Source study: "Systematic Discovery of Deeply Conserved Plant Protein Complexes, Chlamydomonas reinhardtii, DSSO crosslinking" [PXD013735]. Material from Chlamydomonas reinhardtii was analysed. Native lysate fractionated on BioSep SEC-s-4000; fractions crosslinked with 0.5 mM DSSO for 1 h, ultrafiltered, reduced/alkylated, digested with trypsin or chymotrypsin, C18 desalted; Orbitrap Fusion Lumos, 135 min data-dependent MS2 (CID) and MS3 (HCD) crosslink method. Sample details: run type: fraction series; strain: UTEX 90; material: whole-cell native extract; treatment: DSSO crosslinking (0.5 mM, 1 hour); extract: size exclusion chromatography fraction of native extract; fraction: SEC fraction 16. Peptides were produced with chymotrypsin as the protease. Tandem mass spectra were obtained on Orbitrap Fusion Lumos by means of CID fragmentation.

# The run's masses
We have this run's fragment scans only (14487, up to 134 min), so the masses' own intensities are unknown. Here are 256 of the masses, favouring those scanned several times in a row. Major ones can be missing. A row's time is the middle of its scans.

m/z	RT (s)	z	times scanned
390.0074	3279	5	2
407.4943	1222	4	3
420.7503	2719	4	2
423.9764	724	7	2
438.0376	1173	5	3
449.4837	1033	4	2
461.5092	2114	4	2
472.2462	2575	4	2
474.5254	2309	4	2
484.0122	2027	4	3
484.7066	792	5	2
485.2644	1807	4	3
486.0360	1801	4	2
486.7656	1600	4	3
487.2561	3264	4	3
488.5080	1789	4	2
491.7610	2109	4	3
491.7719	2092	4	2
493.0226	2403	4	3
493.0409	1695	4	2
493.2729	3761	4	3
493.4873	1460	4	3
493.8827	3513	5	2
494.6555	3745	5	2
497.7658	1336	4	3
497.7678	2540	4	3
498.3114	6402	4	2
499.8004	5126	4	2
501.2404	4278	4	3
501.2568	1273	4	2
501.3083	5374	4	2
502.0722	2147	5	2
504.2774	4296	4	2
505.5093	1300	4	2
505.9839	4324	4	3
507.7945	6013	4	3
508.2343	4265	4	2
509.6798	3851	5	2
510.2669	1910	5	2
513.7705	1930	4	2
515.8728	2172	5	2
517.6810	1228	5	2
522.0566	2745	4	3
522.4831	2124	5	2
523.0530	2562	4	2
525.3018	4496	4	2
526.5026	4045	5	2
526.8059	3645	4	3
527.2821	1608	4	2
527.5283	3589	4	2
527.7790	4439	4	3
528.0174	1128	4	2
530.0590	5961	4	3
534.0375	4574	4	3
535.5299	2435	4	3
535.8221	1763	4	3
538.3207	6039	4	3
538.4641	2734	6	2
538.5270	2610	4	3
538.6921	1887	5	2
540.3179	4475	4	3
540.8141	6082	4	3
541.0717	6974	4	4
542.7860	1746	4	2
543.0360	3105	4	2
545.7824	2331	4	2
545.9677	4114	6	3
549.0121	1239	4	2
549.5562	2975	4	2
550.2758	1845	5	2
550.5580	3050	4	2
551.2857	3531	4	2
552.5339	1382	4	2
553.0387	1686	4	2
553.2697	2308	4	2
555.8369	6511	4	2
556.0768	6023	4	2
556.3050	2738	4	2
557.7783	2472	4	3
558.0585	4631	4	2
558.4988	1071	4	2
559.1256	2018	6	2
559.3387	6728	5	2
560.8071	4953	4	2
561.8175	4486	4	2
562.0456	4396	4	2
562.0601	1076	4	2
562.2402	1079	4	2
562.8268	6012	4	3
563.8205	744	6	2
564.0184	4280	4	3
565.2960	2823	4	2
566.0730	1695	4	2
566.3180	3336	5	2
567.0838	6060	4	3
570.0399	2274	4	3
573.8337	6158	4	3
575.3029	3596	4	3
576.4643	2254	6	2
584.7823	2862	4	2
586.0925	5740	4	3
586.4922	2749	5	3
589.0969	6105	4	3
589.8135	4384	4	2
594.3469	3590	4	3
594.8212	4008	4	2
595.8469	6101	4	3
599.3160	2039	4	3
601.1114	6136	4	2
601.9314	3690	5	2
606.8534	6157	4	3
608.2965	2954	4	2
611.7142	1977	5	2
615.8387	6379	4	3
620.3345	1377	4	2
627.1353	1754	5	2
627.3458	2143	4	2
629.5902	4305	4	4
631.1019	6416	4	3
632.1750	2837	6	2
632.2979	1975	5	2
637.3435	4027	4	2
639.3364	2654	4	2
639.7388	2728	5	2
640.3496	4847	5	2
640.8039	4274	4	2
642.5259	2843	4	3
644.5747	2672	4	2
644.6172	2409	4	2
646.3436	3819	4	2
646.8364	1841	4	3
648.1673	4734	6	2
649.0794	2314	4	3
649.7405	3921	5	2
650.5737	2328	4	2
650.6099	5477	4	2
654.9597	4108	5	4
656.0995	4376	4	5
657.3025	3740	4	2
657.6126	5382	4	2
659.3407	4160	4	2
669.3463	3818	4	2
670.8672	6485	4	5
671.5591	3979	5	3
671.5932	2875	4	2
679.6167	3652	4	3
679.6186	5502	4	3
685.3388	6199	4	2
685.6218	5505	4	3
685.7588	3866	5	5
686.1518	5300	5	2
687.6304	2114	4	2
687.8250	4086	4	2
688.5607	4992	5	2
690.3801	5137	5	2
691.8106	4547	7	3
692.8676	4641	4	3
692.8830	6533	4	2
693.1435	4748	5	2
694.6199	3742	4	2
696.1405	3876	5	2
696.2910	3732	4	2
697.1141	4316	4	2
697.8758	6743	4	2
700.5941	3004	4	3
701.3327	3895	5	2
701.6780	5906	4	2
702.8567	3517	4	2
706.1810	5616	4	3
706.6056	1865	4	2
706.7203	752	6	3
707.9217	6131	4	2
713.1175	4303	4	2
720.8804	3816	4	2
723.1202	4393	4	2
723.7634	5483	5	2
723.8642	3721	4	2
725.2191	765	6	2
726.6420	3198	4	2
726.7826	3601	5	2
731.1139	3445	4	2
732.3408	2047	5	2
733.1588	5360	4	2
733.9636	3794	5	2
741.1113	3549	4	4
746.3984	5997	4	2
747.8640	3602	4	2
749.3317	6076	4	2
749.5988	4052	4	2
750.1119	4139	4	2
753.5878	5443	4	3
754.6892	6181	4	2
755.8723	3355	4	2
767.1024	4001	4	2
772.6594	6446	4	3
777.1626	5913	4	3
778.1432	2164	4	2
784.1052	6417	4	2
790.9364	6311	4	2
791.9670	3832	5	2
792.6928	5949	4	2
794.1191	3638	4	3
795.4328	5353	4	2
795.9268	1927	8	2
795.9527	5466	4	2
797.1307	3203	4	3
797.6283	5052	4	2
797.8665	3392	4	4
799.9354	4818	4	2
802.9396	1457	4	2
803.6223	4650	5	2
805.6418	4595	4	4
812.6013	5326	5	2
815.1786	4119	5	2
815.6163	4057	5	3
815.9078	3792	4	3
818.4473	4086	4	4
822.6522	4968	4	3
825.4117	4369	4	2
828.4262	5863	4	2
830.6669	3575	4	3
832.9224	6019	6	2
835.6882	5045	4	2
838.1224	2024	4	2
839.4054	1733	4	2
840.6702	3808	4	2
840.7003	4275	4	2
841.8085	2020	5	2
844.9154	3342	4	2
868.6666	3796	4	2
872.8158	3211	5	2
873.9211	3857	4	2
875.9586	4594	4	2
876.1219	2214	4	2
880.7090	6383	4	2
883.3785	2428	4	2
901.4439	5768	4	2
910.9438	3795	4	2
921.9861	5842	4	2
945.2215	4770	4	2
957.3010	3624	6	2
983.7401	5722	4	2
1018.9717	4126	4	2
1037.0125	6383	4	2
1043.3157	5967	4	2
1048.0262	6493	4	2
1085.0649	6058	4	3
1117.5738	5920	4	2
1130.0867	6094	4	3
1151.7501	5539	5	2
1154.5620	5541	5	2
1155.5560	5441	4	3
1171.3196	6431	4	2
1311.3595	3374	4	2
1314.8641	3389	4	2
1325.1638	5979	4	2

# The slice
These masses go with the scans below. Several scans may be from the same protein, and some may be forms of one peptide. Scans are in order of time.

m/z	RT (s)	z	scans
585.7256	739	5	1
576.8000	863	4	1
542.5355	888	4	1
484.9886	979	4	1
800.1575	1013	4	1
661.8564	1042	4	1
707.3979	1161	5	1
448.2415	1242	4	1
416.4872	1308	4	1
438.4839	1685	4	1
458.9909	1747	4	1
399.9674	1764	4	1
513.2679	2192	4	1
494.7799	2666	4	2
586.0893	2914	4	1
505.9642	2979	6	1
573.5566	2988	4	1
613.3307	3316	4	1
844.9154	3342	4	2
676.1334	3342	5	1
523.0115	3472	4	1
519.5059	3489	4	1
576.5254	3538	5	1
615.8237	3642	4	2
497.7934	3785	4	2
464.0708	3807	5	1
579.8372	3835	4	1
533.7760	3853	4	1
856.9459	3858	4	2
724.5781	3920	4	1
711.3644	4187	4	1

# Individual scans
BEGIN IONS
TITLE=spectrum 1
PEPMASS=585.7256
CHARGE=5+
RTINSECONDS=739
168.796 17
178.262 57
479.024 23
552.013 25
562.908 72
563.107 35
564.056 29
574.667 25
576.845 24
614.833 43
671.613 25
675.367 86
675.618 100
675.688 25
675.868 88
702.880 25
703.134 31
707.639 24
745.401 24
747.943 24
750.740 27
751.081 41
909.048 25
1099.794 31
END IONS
ID: unidentified

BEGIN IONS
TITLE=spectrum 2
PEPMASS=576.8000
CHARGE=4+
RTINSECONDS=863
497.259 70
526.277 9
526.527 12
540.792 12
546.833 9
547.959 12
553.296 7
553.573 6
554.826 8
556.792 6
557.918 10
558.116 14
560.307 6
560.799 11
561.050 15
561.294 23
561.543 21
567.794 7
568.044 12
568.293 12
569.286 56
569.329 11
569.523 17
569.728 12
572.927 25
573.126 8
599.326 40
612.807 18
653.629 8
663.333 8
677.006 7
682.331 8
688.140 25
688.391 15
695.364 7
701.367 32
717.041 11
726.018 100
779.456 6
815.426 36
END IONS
ID: not identified

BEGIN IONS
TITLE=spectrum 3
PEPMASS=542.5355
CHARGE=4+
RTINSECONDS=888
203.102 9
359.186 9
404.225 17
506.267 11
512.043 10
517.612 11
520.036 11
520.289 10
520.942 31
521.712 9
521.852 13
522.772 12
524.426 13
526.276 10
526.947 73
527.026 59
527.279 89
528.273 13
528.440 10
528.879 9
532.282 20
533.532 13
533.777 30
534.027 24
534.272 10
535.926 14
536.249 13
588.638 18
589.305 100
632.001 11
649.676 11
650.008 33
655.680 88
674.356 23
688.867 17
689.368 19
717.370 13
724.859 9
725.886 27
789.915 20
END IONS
ID: TTAIQKGDHKAGEIQGQTRQ - 0.90
Fragment assignments:
  203.102 b2
  359.186 y6 2+
  404.225 y3
  526.947 b15 3+
  527.279 b15 3+ 13C
  532.282 y4
  588.638 b17 3+
  589.305 y5
  632.001 y17 3+
  655.680 y18 3+
  674.356 b19 3+
  689.368 y19 3+
  717.370 y6
  725.886 b14 2+
  789.915 b15 2+

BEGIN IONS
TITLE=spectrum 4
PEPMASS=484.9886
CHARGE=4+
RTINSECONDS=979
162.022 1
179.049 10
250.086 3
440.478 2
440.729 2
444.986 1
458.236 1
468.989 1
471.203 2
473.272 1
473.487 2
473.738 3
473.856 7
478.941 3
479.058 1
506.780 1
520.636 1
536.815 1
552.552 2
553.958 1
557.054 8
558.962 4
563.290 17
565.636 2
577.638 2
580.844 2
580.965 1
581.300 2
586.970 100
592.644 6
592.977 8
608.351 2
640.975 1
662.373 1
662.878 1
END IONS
ID: M[Oxidation]DRAKEERERGVTIAC[Carbamidomethyl] - 0.85
Fragment assignments:
  179.049 y1
  250.086 y2
  468.989 precursor-CH4SO 4+
  558.962 y14 3+
  563.290 y5
  586.970 b15 3+

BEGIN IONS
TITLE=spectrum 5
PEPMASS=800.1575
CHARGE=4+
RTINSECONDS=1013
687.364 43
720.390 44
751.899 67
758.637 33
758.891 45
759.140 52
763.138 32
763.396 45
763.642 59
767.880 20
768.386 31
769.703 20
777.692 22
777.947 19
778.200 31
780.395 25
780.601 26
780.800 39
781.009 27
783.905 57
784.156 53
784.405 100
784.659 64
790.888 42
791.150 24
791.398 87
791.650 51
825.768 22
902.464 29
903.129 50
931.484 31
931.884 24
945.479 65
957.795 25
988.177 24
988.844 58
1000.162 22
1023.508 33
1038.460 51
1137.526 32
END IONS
ID: KAKLALKEGSRDSADKDM[Oxidation]VVSTQTEEKSE with an M+1 precursor - 0.60 or QEQQPHMRRPRQQYQQRKRYQGDR - 0.10
Fragment assignments for the first candidate:
  687.364 b19 3+
  720.390 b20 3+
  767.880 y28 4+
  783.905 precursor-CH4SO 4+
  784.156 precursor-CH4SO 4+ 13C
  784.405 precursor-CH4SO 4+ 13C2
  784.659 precursor-CH4SO 4+ 13C3
  825.768 b23 3+
  902.464 b25 3+
  945.479 b26 3+
  988.177 b27 3+
  1023.508 y28 3+
  1038.460 y9
  1137.526 y10

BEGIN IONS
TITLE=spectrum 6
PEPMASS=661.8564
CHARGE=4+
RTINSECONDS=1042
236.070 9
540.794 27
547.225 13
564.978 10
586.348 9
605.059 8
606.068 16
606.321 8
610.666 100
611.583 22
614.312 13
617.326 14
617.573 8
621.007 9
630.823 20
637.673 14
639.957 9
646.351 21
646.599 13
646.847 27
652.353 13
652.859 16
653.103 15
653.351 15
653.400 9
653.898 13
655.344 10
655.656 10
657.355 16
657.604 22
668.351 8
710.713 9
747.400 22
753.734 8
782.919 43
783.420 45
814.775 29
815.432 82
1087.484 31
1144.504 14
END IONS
ID: TTAIQKGDHKAGEIQGQTRQHARL - 0.90
Fragment assignments:
  540.794 b10 2+
  564.978 y15 3+
  610.666 y16 3+
  657.355 precursor-H2O 4+
  657.604 precursor-NH3 4+
  710.713 y19 3+
  747.400 y13 2+
  782.919 y14 2+
  783.420 y14 2+ 13C
  814.775 y22 3+
  815.432 b8

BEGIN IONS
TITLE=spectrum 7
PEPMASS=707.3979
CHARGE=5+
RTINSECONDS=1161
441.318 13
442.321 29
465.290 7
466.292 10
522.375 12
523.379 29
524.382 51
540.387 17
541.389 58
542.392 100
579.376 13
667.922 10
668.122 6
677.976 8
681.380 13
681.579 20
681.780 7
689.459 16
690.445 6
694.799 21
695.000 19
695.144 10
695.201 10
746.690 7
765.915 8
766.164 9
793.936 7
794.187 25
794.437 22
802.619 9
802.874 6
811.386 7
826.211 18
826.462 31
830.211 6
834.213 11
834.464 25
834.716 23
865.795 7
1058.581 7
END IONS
ID: AKKGKVVVEGVNQGQKHLKPKM[Oxidation]ENETGQIKTL - 0.60
Fragment assignments: nothing assigned

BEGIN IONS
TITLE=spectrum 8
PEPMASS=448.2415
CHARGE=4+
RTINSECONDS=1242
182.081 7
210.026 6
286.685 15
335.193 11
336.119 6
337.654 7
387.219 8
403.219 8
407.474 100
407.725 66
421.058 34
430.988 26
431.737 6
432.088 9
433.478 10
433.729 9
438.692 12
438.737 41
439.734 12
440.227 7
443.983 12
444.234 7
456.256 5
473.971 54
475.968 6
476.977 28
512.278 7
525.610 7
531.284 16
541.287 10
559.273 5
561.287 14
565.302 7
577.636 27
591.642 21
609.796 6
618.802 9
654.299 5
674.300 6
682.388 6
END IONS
ID: RLQRDLERAERQGY - 0.90
Fragment assignments:
  182.081 y1
  335.193 b5 2+
  440.227 y7 2+
  443.983 precursor-NH3 4+
  444.234 precursor-NH3 4+ 13C
  456.256 b7 2+
  561.287 y9 2+
  609.796 y10-H2O 2+
  618.802 y10 2+

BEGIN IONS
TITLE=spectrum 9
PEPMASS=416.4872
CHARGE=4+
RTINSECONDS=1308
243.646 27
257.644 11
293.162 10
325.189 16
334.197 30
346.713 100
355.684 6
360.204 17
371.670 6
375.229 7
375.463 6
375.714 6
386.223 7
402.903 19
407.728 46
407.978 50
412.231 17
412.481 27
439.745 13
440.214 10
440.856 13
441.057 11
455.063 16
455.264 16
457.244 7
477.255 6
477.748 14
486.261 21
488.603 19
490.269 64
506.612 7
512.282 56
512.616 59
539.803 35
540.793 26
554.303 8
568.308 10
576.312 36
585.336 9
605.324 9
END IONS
ID: KAAADKVTGETRRIF - 0.99
Fragment assignments:
  325.189 b4-NH3
  346.713 y5 2+
  360.204 y9 3+
  402.903 y10 3+
  412.231 precursor-NH3 4+
  412.481 precursor-NH3 4+ 13C
  439.745 y7 2+
  440.214 b5-NH3
  457.244 b5
  477.255 b10-H2O 2+
  477.748 b10-NH3 2+
  486.261 b10 2+
  488.603 y13 3+
  490.269 y8 2+
  512.282 y14 3+
  512.616 y14 3+ 13C
  539.803 y9 2+
  568.308 b6-NH3
  585.336 b6

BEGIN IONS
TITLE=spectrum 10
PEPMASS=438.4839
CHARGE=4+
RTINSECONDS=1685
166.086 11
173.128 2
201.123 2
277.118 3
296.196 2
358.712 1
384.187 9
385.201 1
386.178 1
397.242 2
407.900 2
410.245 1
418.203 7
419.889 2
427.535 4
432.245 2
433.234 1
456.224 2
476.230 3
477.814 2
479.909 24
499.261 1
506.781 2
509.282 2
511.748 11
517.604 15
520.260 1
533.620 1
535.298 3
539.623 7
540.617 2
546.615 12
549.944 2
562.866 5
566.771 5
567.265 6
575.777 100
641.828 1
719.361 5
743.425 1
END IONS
ID: ISIPSVKDPSM[Oxidation]APAGKH - 0.90
Fragment assignments:
  173.128 a2
  201.123 b2
  296.196 b3-H2O
  397.242 internal IPSV
  456.224 y9 2+
  479.909 y14 3+
  509.282 y5
  517.604 y15 3+
  546.615 y16 3+
  719.361 y14 2+

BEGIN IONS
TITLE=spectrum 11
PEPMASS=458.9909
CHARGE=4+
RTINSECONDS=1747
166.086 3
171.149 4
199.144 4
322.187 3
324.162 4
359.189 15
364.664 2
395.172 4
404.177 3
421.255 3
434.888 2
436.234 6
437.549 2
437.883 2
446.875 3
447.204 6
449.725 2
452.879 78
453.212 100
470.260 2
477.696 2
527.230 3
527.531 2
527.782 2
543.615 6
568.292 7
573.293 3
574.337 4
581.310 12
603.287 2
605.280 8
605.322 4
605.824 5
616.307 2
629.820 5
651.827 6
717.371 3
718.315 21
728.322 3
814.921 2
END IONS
ID: KAGDVM[Oxidation]NIKSGNAAVRW - 0.50
Fragment assignments:
  434.888 b13 3+
  543.615 b16 3+
  616.307 b12 2+
  651.827 b13 2+
  814.921 b16 2+

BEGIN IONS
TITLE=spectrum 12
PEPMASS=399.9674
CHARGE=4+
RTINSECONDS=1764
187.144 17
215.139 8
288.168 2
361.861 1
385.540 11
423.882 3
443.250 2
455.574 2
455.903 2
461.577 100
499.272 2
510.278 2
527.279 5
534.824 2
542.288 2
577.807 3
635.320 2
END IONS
ID: TIIDAPGHRDFIKN - 0.90
Fragment assignments:
  187.144 a2
  215.139 b2
  361.861 y9 3+
  385.540 y10 3+
  423.882 y11 3+
  443.250 b4
  461.577 y12 3+
  499.272 y13 3+
  542.288 y9 2+
  577.807 y10 2+
  635.320 y11 2+

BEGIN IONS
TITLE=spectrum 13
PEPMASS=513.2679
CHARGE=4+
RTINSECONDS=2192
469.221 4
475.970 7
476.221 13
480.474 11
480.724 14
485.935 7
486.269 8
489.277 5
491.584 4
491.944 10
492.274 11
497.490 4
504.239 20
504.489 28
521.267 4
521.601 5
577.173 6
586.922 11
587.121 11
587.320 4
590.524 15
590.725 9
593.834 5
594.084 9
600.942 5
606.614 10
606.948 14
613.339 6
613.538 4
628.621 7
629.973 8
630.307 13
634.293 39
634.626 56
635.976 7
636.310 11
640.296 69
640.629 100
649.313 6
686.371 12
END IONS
ID: FKEKDVGSVDIAGSGASRNL - 0.60
Fragment assignments:
  489.277 y4
  521.267 b16 3+
  521.601 b16 3+ 13C
  686.371 y7-H2O

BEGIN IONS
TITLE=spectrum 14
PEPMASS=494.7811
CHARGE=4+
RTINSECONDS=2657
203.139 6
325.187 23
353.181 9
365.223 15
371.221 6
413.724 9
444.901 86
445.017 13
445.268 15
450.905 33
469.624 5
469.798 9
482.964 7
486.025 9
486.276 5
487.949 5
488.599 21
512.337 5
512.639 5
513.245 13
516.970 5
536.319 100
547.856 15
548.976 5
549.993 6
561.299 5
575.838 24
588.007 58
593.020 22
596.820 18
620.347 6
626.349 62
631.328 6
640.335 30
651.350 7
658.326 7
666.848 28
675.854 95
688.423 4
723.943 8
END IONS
ID: VDNVRIEPDGQRPRVIL - 0.90
Fragment assignments:
  413.724 b7 2+
  469.798 y8 2+
  516.970 y13 3+
  549.993 y14 3+
  575.838 y10 2+
  588.007 y15 3+
  626.349 y16 3+

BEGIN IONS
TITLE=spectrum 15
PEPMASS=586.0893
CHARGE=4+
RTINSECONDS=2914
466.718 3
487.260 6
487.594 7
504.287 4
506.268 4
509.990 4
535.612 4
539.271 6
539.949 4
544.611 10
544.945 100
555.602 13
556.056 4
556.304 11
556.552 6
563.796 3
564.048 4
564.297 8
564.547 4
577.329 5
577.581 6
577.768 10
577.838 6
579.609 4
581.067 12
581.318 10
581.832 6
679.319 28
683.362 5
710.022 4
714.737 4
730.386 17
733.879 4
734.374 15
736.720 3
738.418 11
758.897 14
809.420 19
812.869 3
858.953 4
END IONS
ID: KAAKILVTGPGQGRESAIREIF - 0.90
Fragment assignments:
  487.260 y13 3+
  487.594 y13 3+ 13C
  506.268 y14 3+
  539.949 y15 3+
  581.832 precursor-NH3 4+
  714.737 y20 3+
  730.386 y13 2+
  738.418 y21 3+
  758.897 y14 2+
  809.420 y15 2+
  858.953 y16 2+

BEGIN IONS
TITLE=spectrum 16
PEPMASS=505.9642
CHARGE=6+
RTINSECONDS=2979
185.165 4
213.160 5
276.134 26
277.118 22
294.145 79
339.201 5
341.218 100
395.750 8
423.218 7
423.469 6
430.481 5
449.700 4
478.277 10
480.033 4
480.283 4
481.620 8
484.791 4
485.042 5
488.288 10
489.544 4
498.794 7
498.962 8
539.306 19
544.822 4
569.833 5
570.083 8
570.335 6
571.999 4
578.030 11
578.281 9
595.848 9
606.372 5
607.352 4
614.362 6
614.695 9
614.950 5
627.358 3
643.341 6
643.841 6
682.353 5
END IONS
ID: TVRNVGKTLVTRTQGTKIASEALKGRVF - 0.90
Fragment assignments:
  395.750 y7 2+
  478.277 y4
  539.306 y10 2+
  570.335 b5
  595.848 y11 2+
  606.372 y5
  614.362 b17 3+
  614.695 b17 3+ 13C
  627.358 b6

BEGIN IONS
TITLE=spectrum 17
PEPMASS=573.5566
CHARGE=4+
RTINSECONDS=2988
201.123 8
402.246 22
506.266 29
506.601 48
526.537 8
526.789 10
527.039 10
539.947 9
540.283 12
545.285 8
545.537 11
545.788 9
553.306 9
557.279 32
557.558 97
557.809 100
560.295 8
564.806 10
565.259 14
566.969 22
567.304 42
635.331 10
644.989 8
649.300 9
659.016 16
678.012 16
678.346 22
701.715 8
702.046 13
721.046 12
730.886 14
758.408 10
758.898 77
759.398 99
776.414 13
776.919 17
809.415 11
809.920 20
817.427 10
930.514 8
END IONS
ID: STKGM[Oxidation]RVPGGM[Oxidation]KVIEEAVEKL - 0.90
Fragment assignments:
  526.537 y19 4+
  526.789 y19 4+ 13C
  527.039 y19 4+ 13C2
  557.558 precursor-CH4SO 4+
  557.809 precursor-CH4SO 4+ 13C
  659.016 y18 3+
  678.012 b19 3+
  678.346 b19 3+ 13C
  701.715 y19 3+
  702.046 y19 3+ 13C
  758.408 y14 2+
  776.414 b7
  817.427 y7
  930.514 y8

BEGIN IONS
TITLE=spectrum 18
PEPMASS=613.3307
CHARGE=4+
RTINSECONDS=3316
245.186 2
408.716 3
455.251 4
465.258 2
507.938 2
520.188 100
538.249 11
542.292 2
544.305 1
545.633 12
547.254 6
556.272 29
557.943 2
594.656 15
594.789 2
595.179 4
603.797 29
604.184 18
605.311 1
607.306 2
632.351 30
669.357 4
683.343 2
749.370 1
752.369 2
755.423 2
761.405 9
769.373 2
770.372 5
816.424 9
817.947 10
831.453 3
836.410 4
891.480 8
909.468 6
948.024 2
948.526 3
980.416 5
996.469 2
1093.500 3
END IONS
ID: AGRVEQGVVKPGDEVIFLPTHTT - 0.60
Fragment assignments:
  408.716 y7 2+
  465.258 y8 2+
  507.938 b15 3+
  542.292 y20 4+
  545.633 b16 3+
  556.272 y5
  594.656 b17 3+
  632.351 b18 3+
  669.357 y6
  761.405 b15 2+
  816.424 y7
  817.947 b16 2+
  891.480 b17 2+
  948.024 b18 2+
  948.526 b18 2+ 13C

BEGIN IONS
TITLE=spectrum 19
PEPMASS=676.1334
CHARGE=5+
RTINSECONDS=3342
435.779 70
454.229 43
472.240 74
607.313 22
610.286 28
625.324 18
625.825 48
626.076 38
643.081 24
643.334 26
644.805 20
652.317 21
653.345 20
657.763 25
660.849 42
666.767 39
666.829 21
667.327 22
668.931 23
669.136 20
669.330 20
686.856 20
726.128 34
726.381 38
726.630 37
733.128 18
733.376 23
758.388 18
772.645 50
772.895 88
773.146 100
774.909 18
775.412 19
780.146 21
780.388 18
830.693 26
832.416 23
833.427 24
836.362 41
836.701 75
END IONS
ID: C[Carbamidomethyl]EGEPIKREDEEKLDEVGYDDIGGVRKQL - 0.60
Fragment assignments:
  435.779 y8 2+
  610.286 b15 3+
  660.849 y12 2+
  774.909 y14 2+
  775.412 y14 2+ 13C
  832.416 y15 2+
  836.362 b21 3+
  836.701 b21 3+ 13C

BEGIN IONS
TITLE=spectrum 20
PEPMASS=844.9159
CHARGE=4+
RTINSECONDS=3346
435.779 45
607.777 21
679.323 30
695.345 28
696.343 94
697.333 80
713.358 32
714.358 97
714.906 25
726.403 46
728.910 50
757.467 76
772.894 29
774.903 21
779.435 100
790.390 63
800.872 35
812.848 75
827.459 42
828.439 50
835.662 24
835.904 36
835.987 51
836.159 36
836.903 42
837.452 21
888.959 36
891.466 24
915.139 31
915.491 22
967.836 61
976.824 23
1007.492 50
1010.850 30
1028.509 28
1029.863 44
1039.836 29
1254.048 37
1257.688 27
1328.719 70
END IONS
ID: C[Carbamidomethyl]EGEPIKREDEEKLDEVGYDDIGGVRKQL - 0.90
Fragment assignments:
  435.779 y8 2+
  607.777 b10 2+
  757.467 y7
  774.903 y14 2+
  800.872 b13 2+
  888.959 y16 2+
  967.836 y25 3+
  1010.850 y26 3+
  1029.863 y27 3+
  1039.836 b27 3+
  1254.048 b21 2+

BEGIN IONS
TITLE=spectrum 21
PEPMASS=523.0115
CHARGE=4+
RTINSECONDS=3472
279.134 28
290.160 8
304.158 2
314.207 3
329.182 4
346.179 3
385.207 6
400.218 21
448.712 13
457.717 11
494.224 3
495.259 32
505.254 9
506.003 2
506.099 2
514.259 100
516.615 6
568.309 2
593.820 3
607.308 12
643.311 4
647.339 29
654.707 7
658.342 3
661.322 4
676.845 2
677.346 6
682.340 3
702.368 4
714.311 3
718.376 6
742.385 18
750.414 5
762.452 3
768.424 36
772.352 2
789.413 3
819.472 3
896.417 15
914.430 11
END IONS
ID: LGASAGADEAAIGGGGMGGGVLEGL with an M+2 precursor - 0.60
Fragment assignments:
  329.182 b4
  400.218 b5
  643.311 b8
  772.352 b9
  896.417 b11-H2O
  914.430 b11

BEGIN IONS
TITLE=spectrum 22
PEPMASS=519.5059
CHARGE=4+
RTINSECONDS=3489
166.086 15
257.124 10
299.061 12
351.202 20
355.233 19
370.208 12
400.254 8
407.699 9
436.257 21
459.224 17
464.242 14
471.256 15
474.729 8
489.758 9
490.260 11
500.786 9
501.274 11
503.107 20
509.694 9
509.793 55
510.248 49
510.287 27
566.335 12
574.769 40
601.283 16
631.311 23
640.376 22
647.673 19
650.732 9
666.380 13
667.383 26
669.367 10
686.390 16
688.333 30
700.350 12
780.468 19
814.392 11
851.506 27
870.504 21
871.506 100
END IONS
ID: KLDEDVNLEAISRDTHGY - 0.90
Fragment assignments:
  407.699 b7 2+
  459.224 y12 3+
  464.242 b8 2+
  474.729 y8 2+
  510.248 y9 2+
  574.769 y10 2+
  601.283 b5
  631.311 y11 2+
  688.333 y12 2+
  700.350 b6
  814.392 b7

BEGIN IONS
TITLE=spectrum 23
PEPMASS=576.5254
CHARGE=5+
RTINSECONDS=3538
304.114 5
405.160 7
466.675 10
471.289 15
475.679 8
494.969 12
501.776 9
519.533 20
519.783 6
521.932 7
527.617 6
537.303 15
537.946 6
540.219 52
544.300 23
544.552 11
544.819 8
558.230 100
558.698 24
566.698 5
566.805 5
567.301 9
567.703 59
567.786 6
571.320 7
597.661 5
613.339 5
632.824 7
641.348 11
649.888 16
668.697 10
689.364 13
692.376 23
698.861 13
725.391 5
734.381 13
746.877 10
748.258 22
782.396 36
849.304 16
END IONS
ID: HVARVANALGVPIIADGGVQNSGHITKAL - 0.60
Fragment assignments:
  471.289 b14 3+
  494.969 b15 3+
  527.617 y16 3+
  544.819 b11 2+
  571.320 b18 3+
  597.661 y18 3+
  641.348 y13 2+
  649.888 b13 2+
  698.861 y14 2+
  734.381 y15 2+

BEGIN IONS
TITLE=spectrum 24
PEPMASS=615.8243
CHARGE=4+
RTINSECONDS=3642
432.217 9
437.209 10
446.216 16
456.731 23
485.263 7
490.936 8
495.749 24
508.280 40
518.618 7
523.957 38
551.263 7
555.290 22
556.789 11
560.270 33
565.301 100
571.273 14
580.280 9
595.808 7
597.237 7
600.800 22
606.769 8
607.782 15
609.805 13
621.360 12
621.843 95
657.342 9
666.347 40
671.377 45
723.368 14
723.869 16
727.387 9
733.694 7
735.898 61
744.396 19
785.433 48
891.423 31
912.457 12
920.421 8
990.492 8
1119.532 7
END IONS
ID: TKATC[Carbamidomethyl]DTIVEVLNGGDATKPRTL - 0.90
Fragment assignments:
  437.209 b8-H2O 2+
  446.216 b8 2+
  490.936 y14 3+
  495.749 b9 2+
  508.280 y10 2+
  523.957 y15 3+
  551.263 b10-H2O 2+
  556.789 y11-NH3 2+
  560.270 b10 2+
  565.301 y11 2+
  600.800 b11-H2O 2+
  609.805 b11 2+
  621.843 y12 2+
  657.342 b12-H2O 2+
  666.347 b12 2+
  671.377 y13 2+
  723.368 b13 2+
  723.869 b13 2+ 13C
  727.387 y14-NH3 2+
  735.898 y14 2+
  785.433 y15 2+
  891.423 b8
  990.492 b9
  1119.532 b10

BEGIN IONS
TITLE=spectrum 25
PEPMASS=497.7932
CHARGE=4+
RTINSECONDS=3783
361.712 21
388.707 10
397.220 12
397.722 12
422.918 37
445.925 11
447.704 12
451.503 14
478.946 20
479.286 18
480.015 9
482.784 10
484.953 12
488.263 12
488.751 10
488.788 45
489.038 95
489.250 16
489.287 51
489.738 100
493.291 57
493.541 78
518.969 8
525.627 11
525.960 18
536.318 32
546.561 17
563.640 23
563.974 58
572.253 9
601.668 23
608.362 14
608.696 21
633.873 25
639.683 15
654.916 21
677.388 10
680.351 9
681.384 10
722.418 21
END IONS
ID: KKVQDKLIDPTSVTRLF - 0.60
Fragment assignments:
  361.712 y6 2+
  422.918 b11 3+
  484.953 b13 3+
  493.291 precursor-H2O 4+
  493.541 precursor-NH3 4+
  536.318 y4
  608.362 b16 3+
  608.696 b16 3+ 13C
  633.873 b11 2+
  677.388 b12 2+
  722.418 y6

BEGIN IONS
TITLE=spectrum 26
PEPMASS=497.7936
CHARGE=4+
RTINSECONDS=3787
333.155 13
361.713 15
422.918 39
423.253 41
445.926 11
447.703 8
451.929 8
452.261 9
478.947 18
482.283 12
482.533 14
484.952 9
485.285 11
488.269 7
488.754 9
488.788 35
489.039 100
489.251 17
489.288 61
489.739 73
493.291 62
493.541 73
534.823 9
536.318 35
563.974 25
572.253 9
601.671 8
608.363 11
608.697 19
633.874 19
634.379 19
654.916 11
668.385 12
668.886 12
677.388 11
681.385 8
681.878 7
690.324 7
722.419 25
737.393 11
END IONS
ID: KKVQDKLIDPTSVTRLF - 0.80
Fragment assignments:
  361.713 y6 2+
  422.918 b11 3+
  423.253 b11 3+ 13C
  451.929 b12 3+
  452.261 b12 3+ 13C
  484.952 b13 3+
  485.285 b13 3+ 13C
  493.291 precursor-H2O 4+
  493.541 precursor-NH3 4+
  534.823 b9 2+
  536.318 y4
  608.363 b16 3+
  608.697 b16 3+ 13C
  633.874 b11 2+
  634.379 b11 2+ 13C
  668.385 b12-H2O 2+
  668.886 b12-H2O 2+ 13C
  677.388 b12 2+
  722.419 y6

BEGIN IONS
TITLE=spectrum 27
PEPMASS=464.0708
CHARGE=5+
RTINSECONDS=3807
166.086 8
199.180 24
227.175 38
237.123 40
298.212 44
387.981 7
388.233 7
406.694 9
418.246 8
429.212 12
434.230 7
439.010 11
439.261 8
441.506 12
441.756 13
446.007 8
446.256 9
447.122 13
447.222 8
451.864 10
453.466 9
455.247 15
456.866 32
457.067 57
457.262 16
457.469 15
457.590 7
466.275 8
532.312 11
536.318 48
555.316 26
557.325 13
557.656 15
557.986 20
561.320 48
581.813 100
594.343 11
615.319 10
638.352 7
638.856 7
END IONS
ID: VTQKKVQDKLIDPTSVTRLF - 0.90
Fragment assignments:
  166.086 y1
  418.246 y3-NH3
  466.275 b12 3+
  532.312 b14 3+
  536.318 y4
  561.320 b15 3+
  594.343 b16 3+

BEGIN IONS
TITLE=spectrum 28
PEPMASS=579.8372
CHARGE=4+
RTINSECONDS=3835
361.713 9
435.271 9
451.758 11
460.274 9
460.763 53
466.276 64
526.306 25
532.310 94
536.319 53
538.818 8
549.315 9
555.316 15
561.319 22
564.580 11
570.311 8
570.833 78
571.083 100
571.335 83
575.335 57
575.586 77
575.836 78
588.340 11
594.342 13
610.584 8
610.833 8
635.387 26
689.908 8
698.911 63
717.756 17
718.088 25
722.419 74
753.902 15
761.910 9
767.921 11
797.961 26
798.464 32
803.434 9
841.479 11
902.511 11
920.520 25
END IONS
Same neutral mass as scan 27, in a different charge state and at about the same time. The peaks in common include scan 27's b12 3+, b14 3+, b15 3+, b16 3+ and y4.
ID: VTQKKVQDKLIDPTSVTRLF - 0.90
Fragment assignments:
  361.713 y6 2+
  435.271 y3
  451.758 y8-H2O 2+
  460.763 y8 2+
  466.276 b12 3+
  532.310 b14 3+
  536.319 y4
  561.319 b15 3+
  575.335 precursor-H2O 4+
  575.586 precursor-NH3 4+
  575.836 precursor-NH3 4+ 13C
  594.342 b16 3+
  635.387 y5
  689.908 b12-H2O 2+
  698.911 b12 2+
  717.756 b19 3+
  718.088 b19 3+ 13C
  722.419 y6
  797.961 b14 2+
  798.464 b14 2+ 13C
  841.479 b15 2+
  902.511 y8-H2O
  920.520 y8

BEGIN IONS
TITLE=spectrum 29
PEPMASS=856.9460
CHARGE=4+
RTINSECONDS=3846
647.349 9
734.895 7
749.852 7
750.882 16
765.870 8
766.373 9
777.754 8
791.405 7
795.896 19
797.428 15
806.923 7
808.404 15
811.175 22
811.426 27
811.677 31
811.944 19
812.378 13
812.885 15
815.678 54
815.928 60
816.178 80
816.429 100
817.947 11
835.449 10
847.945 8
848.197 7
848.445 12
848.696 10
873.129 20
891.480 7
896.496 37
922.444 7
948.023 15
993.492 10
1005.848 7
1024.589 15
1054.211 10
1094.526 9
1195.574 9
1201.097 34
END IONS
ID: AGRVEQGVVKPGDEVIFLPTHTTANPC[Carbamidomethyl]TGKVF - 0.90
Fragment assignments:
  647.349 b13 2+
  765.870 y14 2+
  766.373 y14 2+ 13C
  777.754 b22 3+
  797.428 b8
  808.404 y7
  817.947 b16 2+
  873.129 b25 3+
  891.480 b17 2+
  896.496 b9
  922.444 y8
  948.023 b18 2+
  1024.589 b10
  1054.211 b30 3+
  1094.526 y10
  1195.574 y11
  1201.097 y22 2+

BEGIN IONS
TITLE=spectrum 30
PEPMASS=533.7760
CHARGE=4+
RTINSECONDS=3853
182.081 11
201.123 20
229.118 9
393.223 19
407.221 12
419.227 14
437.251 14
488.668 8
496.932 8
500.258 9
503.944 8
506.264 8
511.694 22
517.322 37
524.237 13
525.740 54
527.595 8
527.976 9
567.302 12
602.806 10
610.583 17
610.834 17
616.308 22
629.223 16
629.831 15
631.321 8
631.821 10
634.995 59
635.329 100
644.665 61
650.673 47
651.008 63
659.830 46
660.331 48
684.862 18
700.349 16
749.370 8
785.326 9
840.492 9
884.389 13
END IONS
ID: DILKDDLGGPRSTFPHTVY with an M+1 precursor - 0.90
Fragment assignments:
  182.081 y1
  201.123 a2
  229.118 b2
  407.221 b7 2+
  602.806 y10 2+
  616.308 y5
  631.321 y11 2+
  631.821 y11 2+ 13C
  634.995 y17 3+
  635.329 y17 3+ 13C
  650.673 b18 3+
  651.008 b18 3+ 13C
  659.830 y12 2+
  660.331 y12 2+ 13C
  684.862 b13 2+
  700.349 b6

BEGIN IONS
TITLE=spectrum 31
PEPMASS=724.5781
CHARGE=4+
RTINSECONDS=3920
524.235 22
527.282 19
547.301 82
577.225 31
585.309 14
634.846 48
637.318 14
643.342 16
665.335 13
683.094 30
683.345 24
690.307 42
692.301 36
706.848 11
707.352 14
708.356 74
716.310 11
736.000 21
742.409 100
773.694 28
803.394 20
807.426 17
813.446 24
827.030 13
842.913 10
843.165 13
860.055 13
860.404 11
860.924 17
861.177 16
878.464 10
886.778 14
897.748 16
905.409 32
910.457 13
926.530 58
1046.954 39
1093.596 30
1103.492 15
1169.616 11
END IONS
ID: GM[Oxidation]LVTC[Carbamidomethyl]DAGREDRAGDEATALIEEHY - 0.90
Fragment assignments:
  577.225 y4
  690.307 y5
  736.000 b21 3+
  773.694 b22 3+
  803.394 y6
  827.030 y22 3+
  860.055 y23 3+
  897.748 y24 3+
  905.409 b25 3+
  1046.954 b20 2+
  1103.492 b21 2+

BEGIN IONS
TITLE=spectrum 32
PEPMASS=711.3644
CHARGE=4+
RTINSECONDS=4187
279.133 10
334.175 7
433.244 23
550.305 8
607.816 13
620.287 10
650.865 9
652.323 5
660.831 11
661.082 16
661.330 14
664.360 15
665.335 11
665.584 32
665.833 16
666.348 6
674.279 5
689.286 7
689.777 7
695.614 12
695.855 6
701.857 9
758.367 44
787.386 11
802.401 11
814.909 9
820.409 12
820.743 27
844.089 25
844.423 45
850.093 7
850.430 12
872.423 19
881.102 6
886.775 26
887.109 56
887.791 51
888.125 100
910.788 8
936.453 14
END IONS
ID: LAQAVRQGFQDIGANSIKM[Oxidation]AREM[Oxidation]LY - 0.90
Fragment assignments:
  550.305 b10 2+
  607.816 b11 2+
  664.360 b12 2+
  665.335 y23 4+
  665.584 y23 4+ 13C
  665.833 y23 4+ 13C2
  758.367 y13 2+
  787.386 y20 3+
  814.909 y14 2+
  820.409 y21 3+
  820.743 y21 3+ 13C
  844.089 y22 3+
  844.423 y22 3+ 13C
  850.093 b23 3+
  850.430 b23 3+ 13C
  872.423 y15 2+
  886.775 y23 3+
  887.109 y23 3+ 13C
  887.791 b24 3+
  888.125 b24 3+ 13C
  936.453 y16 2+

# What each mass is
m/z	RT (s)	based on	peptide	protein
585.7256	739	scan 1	unassigned	-
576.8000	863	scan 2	unassigned	-
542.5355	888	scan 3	TTAIQKGDHKAGEIQGQTRQ	Elongation factor Tu, chloroplastic (A0A2K3D3E1)
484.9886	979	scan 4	M[Oxidation]DRAKEERERGVTIAC[Carbamidomethyl]	Elongation factor Tu, chloroplastic (A0A2K3D3E1)
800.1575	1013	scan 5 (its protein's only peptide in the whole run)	KAKLALKEGSRDSADKDM[Oxidation]VVSTQTEEKSE with an M+1 precursor (uncertain)	Uncharacterized protein (A8IUC3), if the peptide is right (rests on one peptide)
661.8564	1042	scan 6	TTAIQKGDHKAGEIQGQTRQHARL	Elongation factor Tu, chloroplastic (A0A2K3D3E1)
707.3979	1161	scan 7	AKKGKVVVEGVNQGQKHLKPKM[Oxidation]ENETGQIKTL (uncertain)	KOW domain-containing protein (A8J9D9), if the peptide is right
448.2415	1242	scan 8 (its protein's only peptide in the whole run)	RLQRDLERAERQGY	Proline dehydrogenase (A0A2K3E796) (rests on one peptide)
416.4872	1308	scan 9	KAAADKVTGETRRIF	CRD1
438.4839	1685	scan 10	ISIPSVKDPSM[Oxidation]APAGKH	Amine oxidase domain-containing protein (A8J3K3)
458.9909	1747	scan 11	KAGDVM[Oxidation]NIKSGNAAVRW (uncertain)	Uncharacterized protein (A0A2K3DCH9), if the peptide is right
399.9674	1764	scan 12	TIIDAPGHRDFIKN	Elongation factor Tu, chloroplastic (A0A2K3D3E1)
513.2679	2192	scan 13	FKEKDVGSVDIAGSGASRNL (uncertain)	CRD1, if the peptide is right
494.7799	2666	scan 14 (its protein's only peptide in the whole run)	VDNVRIEPDGQRPRVIL	VPS10 domain-containing protein (A0A2K3CTL8) (rests on one peptide)
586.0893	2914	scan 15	KAAKILVTGPGQGRESAIREIF	rps11
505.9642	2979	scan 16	TVRNVGKTLVTRTQGTKIASEALKGRVF	CHLREDRAFT_168484
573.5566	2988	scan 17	STKGM[Oxidation]RVPGGM[Oxidation]KVIEEAVEKL	GLN2
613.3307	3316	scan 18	AGRVEQGVVKPGDEVIFLPTHTT (uncertain)	Elongation factor Tu, chloroplastic (A0A2K3D3E1), if the peptide is right
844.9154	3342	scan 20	C[Carbamidomethyl]EGEPIKREDEEKLDEVGYDDIGGVRKQL	Uncharacterized protein (A8HW56)
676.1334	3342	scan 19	C[Carbamidomethyl]EGEPIKREDEEKLDEVGYDDIGGVRKQL (uncertain)	Uncharacterized protein (A8HW56), if the peptide is right
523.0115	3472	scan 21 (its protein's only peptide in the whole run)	LGASAGADEAAIGGGGMGGGVLEGL with an M+2 precursor (uncertain)	PAS domain-containing protein (A0A2K3DGM5), if the peptide is right (rests on one peptide)
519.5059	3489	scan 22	KLDEDVNLEAISRDTHGY	Uncharacterized protein (A8HW56)
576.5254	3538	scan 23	HVARVANALGVPIIADGGVQNSGHITKAL (uncertain)	Inosine-5'-monophosphate dehydrogenase (A8JAP7), if the peptide is right
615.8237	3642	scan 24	TKATC[Carbamidomethyl]DTIVEVLNGGDATKPRTL	Uncharacterized protein (A0A2K3DCH9)
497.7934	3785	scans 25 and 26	KKVQDKLIDPTSVTRLF (uncertain)	Proteasome subunit alpha type (A8IRE2), if the peptide is right
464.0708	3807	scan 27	VTQKKVQDKLIDPTSVTRLF	Proteasome subunit alpha type (A8IRE2)
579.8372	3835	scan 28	VTQKKVQDKLIDPTSVTRLF	Proteasome subunit alpha type (A8IRE2)
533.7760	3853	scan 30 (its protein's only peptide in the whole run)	DILKDDLGGPRSTFPHTVY with an M+1 precursor	Glutamate-rich WD repeat-containing protein 1 (A0A2K3CQJ9) (rests on one peptide)
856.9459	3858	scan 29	AGRVEQGVVKPGDEVIFLPTHTTANPC[Carbamidomethyl]TGKVF	Elongation factor Tu, chloroplastic (A0A2K3D3E1)
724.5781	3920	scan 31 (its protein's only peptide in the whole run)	GM[Oxidation]LVTC[Carbamidomethyl]DAGREDRAGDEATALIEEHY	THUMP domain-containing protein (A0A2K3CYK3) (rests on one peptide)
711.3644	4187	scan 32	LAQAVRQGFQDIGANSIKM[Oxidation]AREM[Oxidation]LY	Inosine-5'-monophosphate dehydrogenase (A8JAP7)

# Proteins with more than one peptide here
- Scans 3, 4, 6, 12 and 29: 5 peptides of Elongation factor Tu, chloroplastic (CHLRE_12g498600v5, A0A2K3D3E1). These scans cover residues 99-114, 127-140, 162-185 and 316-347 of its 502 residues. Scan 18 may belong here too.
- Scans 20 and 22: 2 peptides of Uncharacterized protein (CHLRE_06g269950v5, A8HW56). These scans cover residues 192-220 and 396-413 of its 817 residues. Scan 19 may belong here too.